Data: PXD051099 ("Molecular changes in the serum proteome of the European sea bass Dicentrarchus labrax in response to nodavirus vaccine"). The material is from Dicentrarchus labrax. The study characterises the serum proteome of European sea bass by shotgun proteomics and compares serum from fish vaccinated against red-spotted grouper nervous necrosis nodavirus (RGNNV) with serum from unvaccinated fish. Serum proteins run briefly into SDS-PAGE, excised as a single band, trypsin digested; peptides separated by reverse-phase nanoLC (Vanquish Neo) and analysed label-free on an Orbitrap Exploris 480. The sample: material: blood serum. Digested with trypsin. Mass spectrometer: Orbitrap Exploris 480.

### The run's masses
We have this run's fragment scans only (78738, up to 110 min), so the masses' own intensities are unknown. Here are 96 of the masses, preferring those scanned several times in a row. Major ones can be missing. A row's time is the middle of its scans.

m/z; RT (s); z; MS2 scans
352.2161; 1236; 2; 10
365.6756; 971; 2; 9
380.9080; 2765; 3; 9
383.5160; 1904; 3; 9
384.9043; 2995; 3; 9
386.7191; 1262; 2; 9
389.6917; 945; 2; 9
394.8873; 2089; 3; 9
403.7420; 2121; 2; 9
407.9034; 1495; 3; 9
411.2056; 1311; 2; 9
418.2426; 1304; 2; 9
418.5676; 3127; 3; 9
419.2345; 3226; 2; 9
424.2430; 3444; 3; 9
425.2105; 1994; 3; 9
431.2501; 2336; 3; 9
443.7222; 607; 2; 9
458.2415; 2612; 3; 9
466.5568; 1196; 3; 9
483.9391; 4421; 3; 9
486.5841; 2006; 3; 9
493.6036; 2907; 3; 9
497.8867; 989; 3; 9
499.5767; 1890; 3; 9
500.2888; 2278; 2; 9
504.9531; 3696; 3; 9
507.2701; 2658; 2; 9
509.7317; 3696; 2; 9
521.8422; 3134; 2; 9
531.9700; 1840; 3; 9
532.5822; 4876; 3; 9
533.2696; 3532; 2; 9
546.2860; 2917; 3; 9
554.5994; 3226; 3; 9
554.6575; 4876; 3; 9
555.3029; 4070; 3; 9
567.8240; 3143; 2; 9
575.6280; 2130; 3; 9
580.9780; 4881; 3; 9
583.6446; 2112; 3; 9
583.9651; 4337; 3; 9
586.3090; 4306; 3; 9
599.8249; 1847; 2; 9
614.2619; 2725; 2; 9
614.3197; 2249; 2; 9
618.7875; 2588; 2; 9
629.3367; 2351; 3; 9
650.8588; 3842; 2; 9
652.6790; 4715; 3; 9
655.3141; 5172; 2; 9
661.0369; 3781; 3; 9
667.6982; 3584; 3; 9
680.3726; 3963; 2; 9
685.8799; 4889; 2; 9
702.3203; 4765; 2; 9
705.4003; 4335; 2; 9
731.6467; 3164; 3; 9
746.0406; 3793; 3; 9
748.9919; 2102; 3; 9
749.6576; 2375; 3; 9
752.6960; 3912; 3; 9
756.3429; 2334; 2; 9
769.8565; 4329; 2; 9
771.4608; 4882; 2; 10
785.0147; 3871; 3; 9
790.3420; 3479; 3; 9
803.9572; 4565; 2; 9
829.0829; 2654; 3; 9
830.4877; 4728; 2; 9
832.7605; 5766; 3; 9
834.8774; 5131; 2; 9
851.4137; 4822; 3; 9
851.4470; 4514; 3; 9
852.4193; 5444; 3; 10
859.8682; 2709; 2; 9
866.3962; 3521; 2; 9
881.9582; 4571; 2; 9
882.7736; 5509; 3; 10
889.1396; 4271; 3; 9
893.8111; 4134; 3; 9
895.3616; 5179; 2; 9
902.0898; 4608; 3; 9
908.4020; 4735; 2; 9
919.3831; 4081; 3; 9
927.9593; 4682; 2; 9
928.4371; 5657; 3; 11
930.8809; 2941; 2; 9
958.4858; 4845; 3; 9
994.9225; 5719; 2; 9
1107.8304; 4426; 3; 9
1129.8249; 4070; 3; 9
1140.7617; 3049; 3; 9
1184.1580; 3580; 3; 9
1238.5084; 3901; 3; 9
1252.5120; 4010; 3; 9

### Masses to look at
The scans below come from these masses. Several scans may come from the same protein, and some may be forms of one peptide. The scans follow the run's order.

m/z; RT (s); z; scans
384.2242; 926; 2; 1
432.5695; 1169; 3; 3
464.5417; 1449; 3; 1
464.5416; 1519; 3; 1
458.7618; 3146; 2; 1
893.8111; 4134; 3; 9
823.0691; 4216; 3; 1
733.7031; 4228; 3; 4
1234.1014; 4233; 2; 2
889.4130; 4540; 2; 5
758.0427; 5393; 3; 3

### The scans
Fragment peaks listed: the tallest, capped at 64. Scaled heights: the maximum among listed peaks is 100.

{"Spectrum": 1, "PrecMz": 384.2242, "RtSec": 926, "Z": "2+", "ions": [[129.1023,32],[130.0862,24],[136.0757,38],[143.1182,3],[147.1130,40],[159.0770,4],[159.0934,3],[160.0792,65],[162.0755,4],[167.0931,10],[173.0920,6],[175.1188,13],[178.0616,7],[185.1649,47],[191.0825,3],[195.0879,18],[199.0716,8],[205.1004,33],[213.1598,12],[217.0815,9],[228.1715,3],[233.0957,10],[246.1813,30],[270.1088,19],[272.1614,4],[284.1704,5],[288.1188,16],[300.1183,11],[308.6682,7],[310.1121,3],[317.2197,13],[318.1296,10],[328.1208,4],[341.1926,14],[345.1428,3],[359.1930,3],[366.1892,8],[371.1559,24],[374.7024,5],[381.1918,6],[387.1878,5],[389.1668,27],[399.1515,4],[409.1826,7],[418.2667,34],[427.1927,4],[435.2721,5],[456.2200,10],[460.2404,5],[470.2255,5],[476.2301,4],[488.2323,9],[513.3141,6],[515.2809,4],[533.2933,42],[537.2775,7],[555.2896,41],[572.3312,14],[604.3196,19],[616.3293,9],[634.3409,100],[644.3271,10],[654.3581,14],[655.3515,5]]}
Assigned peaks:
a2	185.1649
y5	555.2896
y1	147.1130
y1-18	129.1023
y1-17	130.0862
y6	654.3581
y3	341.1926
b2	213.1598
y4	456.2200
y5-18	537.2775
int. VDGH	409.1826
y2	284.1704
int. DGH	310.1121
Peptide: LVVDGHK (prob. 0.99)
From: Glyceraldehyde-3-phosphate dehydrogenase (A0A8C4DCF7)

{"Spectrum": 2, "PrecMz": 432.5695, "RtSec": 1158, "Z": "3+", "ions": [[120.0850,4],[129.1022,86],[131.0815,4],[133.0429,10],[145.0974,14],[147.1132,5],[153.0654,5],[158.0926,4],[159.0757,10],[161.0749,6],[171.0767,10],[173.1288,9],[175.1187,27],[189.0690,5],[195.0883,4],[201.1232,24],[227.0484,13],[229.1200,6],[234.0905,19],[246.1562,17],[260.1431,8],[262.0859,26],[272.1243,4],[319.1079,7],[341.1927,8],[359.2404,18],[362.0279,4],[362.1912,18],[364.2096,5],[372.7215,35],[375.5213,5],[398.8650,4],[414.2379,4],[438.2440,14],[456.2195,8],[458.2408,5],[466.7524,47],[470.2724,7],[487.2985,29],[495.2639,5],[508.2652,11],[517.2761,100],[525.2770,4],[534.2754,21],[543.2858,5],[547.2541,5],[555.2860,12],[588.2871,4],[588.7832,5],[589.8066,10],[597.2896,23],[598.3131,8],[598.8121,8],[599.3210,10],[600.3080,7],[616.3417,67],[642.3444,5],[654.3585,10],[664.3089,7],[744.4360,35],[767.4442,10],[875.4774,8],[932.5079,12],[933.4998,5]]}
Compared with scan 1, the neutral mass is about 528.25 Da heavier. Shared peaks include scan 1's y1, y3, y4, y5 and y6.
Assigned peaks:
y1-18	129.1022
a2	201.1232
y5	555.2860
y6	654.3585
y7	767.4442
y11-18^2	589.8066
y4	456.2195
y3	341.1927
y11^2	598.8121
b2	229.1200
y1	147.1132
b6	642.3444
Peptide: VEGDKLVVDGHK (prob. 0.90)
From: Glyceraldehyde-3-phosphate dehydrogenase (A0A8C4DCF7)
Probably co-isolated: TC(cam)TGMKEQLAR (3+, m/z 432.21): y1 175.1187, y2 246.1562, b2 262.0859, y3 359.2404, y4 487.2985, y5 616.3417, y6 744.4360, y7 875.4774

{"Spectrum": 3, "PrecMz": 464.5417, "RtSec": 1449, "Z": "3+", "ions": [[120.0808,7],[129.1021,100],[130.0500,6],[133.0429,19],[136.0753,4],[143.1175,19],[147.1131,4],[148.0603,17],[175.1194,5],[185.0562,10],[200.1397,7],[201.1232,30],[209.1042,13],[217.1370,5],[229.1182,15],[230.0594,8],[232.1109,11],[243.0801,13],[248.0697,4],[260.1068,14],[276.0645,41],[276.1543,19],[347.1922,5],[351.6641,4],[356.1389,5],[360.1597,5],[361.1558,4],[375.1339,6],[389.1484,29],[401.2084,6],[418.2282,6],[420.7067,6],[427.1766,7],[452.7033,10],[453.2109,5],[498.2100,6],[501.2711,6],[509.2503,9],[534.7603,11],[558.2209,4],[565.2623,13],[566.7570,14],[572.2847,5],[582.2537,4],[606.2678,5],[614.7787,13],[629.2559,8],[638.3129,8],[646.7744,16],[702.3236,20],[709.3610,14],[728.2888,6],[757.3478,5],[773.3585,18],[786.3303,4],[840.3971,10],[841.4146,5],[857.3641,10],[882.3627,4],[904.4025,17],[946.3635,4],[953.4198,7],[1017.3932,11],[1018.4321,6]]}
Assigned peaks:
int. C(cam)DL	389.1484
y6	702.3236
immonium C(cam)	133.0429
y2	276.1543
y7	773.3585
y1	148.0603
y8	904.4025
y11^2	646.7744
y7-64	709.3610
b2	260.1068
y10^2	566.7570
y5	565.2623
y11-64^2	614.7787
a2	232.1109
y10-64^2	534.7603
y8^2	452.7033
y8-64	840.3971
y9^2	509.2503
int. AHM(ox)A	427.1766
y4	418.2282
y4-17	401.2084
y1-18	130.0500
b3	375.1339
y8-64^2	420.7067
y3	347.1922
int. DLM	360.1597
int. AHM(ox)	356.1389
y6^2	351.6641
Peptide: VC(cam)DLMAHM(ox)AAKE (prob. 0.75); alternatively other (prob. 0.25)
From: Glyceraldehyde-3-phosphate dehydrogenase (A0A8C4DCF7), if the peptide is right

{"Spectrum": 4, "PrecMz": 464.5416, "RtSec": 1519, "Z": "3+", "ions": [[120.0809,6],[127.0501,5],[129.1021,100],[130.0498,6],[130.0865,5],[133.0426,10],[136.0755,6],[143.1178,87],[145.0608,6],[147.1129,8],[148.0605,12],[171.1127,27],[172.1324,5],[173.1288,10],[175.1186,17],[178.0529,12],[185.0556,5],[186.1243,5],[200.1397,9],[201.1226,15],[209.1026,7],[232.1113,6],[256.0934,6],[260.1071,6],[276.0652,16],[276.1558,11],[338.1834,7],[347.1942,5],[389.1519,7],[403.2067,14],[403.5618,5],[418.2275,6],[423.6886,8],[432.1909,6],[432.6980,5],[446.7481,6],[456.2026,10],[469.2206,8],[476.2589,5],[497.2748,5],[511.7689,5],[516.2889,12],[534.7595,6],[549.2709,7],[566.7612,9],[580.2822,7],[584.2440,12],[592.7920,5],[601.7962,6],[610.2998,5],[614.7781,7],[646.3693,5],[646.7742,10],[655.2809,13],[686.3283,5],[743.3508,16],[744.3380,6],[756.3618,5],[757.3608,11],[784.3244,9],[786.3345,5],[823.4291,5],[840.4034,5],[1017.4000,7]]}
Assigned peaks:
y1	148.0605
y2	276.1558
y7	757.3608
immonium C(cam)	133.0426
y11^2	646.7742
y10^2	566.7612
y11-64^2	614.7781
y5	549.2709
y10-64^2	534.7595
y4	418.2275
a2	232.1113
y1-18	130.0498
b2	260.1071
y3	347.1942
y8-64	840.4034
y6	686.3283
Peptide: VC(cam)DLM(ox)AHMAAKE (prob. 0.90)
From: Glyceraldehyde-3-phosphate dehydrogenase (A0A8C4DCF7)

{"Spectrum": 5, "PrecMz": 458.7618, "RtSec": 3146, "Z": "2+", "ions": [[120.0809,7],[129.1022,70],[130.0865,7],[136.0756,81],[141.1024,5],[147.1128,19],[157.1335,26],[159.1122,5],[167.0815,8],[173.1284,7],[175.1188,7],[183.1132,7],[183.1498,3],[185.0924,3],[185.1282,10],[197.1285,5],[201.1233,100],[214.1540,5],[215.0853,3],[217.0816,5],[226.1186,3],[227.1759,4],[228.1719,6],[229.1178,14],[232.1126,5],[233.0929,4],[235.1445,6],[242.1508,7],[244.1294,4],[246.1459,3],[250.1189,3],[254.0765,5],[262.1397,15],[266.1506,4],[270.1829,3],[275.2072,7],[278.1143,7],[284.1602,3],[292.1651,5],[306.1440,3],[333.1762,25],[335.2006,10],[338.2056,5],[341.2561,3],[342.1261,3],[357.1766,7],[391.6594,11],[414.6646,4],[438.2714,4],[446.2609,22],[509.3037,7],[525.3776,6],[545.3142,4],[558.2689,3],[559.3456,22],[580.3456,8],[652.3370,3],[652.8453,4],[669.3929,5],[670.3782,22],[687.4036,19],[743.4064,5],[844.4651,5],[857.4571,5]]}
Assigned peaks: nothing assigned
Peptide: not identified
Seems to contain ions of: DLQILADK (2+, m/z 458.26): y1 147.1128, b2 229.1178, y2 262.1397, y3 333.1762, b3 357.1766, y4 446.2609, y5 559.3456, y6 687.4036

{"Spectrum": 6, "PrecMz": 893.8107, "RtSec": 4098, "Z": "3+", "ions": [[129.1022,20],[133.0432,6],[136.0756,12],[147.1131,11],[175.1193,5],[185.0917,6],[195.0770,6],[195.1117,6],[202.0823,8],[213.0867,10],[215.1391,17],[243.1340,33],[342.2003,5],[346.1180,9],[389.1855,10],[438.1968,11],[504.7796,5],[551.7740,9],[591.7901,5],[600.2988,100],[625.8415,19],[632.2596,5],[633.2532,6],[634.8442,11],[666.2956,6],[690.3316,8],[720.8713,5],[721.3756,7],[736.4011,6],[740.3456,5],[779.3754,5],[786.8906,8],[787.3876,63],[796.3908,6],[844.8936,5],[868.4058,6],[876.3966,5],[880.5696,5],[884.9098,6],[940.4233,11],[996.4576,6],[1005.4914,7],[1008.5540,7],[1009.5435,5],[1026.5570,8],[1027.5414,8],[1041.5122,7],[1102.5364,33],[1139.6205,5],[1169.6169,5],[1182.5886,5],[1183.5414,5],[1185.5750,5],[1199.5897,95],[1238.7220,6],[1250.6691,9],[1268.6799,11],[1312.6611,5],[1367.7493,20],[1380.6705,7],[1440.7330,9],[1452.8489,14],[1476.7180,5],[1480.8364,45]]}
Assigned peaks:
y11^2	600.2988
y11	1199.5897
b14	1480.8364
y10	1102.5364
b2	243.1340
b13	1367.7493
y1-18	129.1022
b12-18^2	625.8415
a2	215.1391
a14	1452.8489
b12	1268.6799
y1	147.1131
b12^2	634.8442
y10^2	551.7740
b12-18	1250.6691
y9	1005.4914
int. PP	195.1117
int. PS	185.0917
b3	342.2003
y22^2	1169.6169
y12	1312.6611
y11-17^2	591.7901
Peptide: LEVGSDVRPTLTVLPPSSEELQQGK (prob. 0.40); alternatively other (prob. 0.60)

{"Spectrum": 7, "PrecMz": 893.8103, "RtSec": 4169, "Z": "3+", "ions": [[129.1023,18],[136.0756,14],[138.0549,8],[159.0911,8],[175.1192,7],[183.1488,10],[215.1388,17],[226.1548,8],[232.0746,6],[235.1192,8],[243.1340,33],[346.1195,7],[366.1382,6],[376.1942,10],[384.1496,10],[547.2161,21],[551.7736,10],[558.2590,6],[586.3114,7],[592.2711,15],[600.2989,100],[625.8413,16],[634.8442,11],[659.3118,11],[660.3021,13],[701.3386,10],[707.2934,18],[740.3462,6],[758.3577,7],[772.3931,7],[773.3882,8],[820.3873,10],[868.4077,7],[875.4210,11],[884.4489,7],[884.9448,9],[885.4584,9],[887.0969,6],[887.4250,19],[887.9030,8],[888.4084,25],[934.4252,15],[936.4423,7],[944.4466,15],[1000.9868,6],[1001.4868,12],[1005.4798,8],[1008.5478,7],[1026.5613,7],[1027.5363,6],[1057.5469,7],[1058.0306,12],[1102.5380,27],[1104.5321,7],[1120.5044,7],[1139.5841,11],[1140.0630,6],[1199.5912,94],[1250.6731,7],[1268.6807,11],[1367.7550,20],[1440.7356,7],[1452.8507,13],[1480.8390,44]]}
Assigned peaks:
y11^2	600.2989
y11	1199.5912
b14	1480.8390
b2	243.1340
y10	1102.5380
b13	1367.7550
y1-18	129.1023
a2	215.1388
b12-18^2	625.8413
a14	1452.8507
b12	1268.6807
b12^2	634.8442
y10^2	551.7736
y9	1005.4798
b12-18	1250.6731
Peptide: LEVGSDVRPTLTVLPPSSEELQQGK (prob. 0.40); alternatively other (prob. 0.60)

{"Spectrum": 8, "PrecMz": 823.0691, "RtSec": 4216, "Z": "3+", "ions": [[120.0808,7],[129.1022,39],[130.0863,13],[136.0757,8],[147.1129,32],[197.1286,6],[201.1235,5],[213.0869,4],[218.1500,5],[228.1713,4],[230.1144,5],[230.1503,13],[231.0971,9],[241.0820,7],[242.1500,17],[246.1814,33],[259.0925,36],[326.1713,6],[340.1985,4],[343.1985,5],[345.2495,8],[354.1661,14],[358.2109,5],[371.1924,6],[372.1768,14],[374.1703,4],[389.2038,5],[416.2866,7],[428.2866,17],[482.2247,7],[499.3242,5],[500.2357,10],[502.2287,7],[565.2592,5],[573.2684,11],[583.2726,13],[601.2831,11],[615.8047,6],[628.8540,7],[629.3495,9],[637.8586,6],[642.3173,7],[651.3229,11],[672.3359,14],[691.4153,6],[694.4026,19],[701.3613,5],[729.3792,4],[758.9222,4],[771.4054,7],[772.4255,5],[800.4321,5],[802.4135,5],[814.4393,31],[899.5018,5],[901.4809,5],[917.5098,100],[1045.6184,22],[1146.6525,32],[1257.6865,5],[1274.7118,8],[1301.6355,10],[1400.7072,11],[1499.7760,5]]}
Assigned peaks:
y1-18	129.1022
y1	147.1129
y4	428.2866
y1-17	130.0863
immonium Y	136.0757
y11-18^2	615.8047
b5	565.2592
y5	499.3242
y2-17	201.1235
y2	218.1500
Peptide: YSNSLPVVSNASC(cam)TTNC(cam)LAPLAK (prob. 0.90)
From: Glyceraldehyde-3-phosphate dehydrogenase (A0A8C4DCF7)

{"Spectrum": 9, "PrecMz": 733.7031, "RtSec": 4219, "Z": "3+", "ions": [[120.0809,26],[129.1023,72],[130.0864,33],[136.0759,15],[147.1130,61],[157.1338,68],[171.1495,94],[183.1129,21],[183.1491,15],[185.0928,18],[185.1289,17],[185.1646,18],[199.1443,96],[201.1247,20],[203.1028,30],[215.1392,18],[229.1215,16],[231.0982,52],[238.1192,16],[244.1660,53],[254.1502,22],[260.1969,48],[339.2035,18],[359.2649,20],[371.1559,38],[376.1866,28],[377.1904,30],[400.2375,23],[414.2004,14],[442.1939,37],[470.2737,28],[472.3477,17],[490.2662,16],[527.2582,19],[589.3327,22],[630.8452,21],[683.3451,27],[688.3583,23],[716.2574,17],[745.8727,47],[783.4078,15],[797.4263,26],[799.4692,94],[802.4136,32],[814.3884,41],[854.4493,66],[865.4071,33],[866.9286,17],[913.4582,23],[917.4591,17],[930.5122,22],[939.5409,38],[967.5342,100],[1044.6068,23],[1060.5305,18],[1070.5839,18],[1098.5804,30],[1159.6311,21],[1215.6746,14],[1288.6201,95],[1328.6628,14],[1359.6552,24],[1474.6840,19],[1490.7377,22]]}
Assigned peaks:
b2	199.1443
y11	1288.6201
a2	171.1495
y1-18	129.1023
y1	147.1130
y7	814.3884
int. PSAD	371.1559
int. PSADA	442.1939
y16^2	865.4071
y1-17	130.0864
y6	683.3451
immonium F	120.0809
y12	1359.6552
y8	913.4582
y4	527.2582
y13	1474.6840
y9	1060.5305
Peptide: VVISAPSADAPMFVMGVNHEK (prob. 0.99)
From: Glyceraldehyde-3-phosphate dehydrogenase (A0A8C4DCF7)

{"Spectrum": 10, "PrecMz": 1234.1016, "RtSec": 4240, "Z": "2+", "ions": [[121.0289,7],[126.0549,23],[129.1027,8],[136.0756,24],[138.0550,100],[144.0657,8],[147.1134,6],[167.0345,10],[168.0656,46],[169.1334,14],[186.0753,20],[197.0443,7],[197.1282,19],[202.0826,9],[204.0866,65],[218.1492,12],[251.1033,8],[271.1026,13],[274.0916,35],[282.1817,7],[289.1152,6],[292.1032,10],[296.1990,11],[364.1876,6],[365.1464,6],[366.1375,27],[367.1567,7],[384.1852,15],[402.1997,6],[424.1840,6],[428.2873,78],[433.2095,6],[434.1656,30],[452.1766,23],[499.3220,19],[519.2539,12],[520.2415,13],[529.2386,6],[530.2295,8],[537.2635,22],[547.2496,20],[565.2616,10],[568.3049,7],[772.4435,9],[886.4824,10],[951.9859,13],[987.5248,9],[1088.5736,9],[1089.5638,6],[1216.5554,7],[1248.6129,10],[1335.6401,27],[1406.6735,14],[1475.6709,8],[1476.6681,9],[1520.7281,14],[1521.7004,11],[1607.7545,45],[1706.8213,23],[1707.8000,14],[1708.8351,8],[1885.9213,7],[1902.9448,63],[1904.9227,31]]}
Same neutral mass as scan 8, at another charge and at about the same time. Shared peaks include scan 8's b5, y1, y2, y4 and y5.
Assigned peaks:
y4	428.2873
y18	1902.9448
y15	1607.7545
b4-18	434.1656
y12	1335.6401
immonium Y	136.0756
b4	452.1766
y16	1706.8213
a5	537.2635
b5-18	547.2496
int. PV	197.1282
y5	499.3220
y14	1520.7281
int. PV-28	169.1334
y13	1406.6735
y18^2	951.9859
int. SNS-18	271.1026
y2	218.1492
int. PVV	296.1990
y11	1248.6129
y8	886.4824
b5	565.2616
y9	987.5248
y10	1088.5736
int. SN	202.0826
y7	772.4435
b2	251.1033
y1-18	129.1027
int. LAP	282.1817
y18-17	1885.9213
int. SNS	289.1152
a4	424.1840
y1	147.1134
b3	365.1464
int. SNSL	402.1997
Peptide: YSNSLPVVSNASC(cam)TTNC(cam)LAPLAK (prob. 0.99)
From: Glyceraldehyde-3-phosphate dehydrogenase (A0A8C4DCF7)

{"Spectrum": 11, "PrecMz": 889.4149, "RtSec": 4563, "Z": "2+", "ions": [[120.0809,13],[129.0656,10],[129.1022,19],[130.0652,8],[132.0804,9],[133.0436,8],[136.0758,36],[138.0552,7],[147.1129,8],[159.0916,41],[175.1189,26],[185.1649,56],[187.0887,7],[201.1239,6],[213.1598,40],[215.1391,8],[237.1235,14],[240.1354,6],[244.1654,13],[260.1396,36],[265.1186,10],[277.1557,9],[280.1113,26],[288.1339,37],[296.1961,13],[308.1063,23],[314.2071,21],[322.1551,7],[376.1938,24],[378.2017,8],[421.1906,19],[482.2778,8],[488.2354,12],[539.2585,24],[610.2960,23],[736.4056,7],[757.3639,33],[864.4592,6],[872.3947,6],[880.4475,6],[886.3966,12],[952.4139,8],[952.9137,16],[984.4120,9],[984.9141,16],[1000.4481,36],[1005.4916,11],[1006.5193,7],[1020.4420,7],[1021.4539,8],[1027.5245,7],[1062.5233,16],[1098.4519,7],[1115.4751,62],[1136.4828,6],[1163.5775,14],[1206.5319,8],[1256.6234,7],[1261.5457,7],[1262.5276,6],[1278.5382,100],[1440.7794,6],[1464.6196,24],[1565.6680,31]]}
Assigned peaks:
y10	1278.5382
y9	1115.4751
a2	185.1649
immonium W	159.0916
b2	213.1598
int. TW	288.1339
y8	1000.4481
immonium Y	136.0758
int. TW-28	260.1396
y6	757.3639
y12	1565.6680
y1	175.1189
y11	1464.6196
y4	539.2585
y3	376.1938
y5	610.2960
b3	314.2071
immonium F	120.0809
b3-18	296.1961
b4-18	482.2778
b8	1021.4539
y9-17	1098.4519
int. VT	201.1239
Peptide: LVTWYDNEFAYSNR (prob. 0.99)
From: Glyceraldehyde-3-phosphate dehydrogenase (A0A8C4DCF7)

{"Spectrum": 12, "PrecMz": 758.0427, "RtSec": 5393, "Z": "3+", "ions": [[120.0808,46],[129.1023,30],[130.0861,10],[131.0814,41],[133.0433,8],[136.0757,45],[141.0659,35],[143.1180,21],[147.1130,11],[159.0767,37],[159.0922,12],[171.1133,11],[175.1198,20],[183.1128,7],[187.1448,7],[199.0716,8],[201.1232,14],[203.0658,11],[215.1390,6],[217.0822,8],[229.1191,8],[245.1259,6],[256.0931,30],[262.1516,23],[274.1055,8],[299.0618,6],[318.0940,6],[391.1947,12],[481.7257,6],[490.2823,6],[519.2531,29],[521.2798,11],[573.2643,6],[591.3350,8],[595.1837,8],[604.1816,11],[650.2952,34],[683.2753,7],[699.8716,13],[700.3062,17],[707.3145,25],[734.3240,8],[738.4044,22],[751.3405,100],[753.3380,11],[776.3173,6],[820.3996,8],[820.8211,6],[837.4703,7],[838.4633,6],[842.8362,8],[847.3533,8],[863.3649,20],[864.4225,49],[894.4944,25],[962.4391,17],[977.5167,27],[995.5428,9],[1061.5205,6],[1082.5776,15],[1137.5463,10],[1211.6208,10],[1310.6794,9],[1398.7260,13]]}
Assigned peaks:
immonium F	120.0808
immonium Y	136.0757
y1-18	129.1023
y8	894.4944
y6	738.4044
b8	863.3649
b9	962.4391
b7	700.3062
y10	1082.5776
immonium W	159.0922
y1	147.1130
y1-17	130.0861
y11	1211.6208
y9	995.5428
y12	1310.6794
y5	591.3350
y7	837.4703
b7-17	683.2753
b10	1061.5205
y4	490.2823
Peptide: WGEAGAQYVVESTGVFTTIEK (prob. 0.99)
From: Glyceraldehyde-3-phosphate dehydrogenase (A0A8C4DCF7)

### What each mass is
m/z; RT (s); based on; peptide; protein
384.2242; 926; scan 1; LVVDGHK; Glyceraldehyde-3-phosphate dehydrogenase (A0A8C4DCF7)
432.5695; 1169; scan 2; VEGDKLVVDGHK; Glyceraldehyde-3-phosphate dehydrogenase (A0A8C4DCF7)
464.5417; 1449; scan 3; VC(cam)DLMAHM(ox)AAKE (uncertain); Glyceraldehyde-3-phosphate dehydrogenase (A0A8C4DCF7), if the peptide is right
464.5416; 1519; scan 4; VC(cam)DLM(ox)AHMAAKE; Glyceraldehyde-3-phosphate dehydrogenase (A0A8C4DCF7)
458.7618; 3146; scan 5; not assigned; -
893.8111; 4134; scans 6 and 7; LEVGSDVRPTLTVLPPSSEELQQGK (only a guess); -
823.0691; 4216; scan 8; YSNSLPVVSNASC(cam)TTNC(cam)LAPLAK; Glyceraldehyde-3-phosphate dehydrogenase (A0A8C4DCF7)
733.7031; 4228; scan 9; VVISAPSADAPMFVMGVNHEK; Glyceraldehyde-3-phosphate dehydrogenase (A0A8C4DCF7)
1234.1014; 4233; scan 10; YSNSLPVVSNASC(cam)TTNC(cam)LAPLAK; Glyceraldehyde-3-phosphate dehydrogenase (A0A8C4DCF7)
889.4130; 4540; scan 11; LVTWYDNEFAYSNR; Glyceraldehyde-3-phosphate dehydrogenase (A0A8C4DCF7)
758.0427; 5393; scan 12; WGEAGAQYVVESTGVFTTIEK; Glyceraldehyde-3-phosphate dehydrogenase (A0A8C4DCF7)

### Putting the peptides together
- Scans 1, 2, 4, 8, 9, 10, 11 and 12: 7 peptides of Glyceraldehyde-3-phosphate dehydrogenase (A0A8C4DCF7). These scans cover residues 91-102, 116-136, 148-191 and 339-364 of its 364 residues. Scan 3 may belong here too.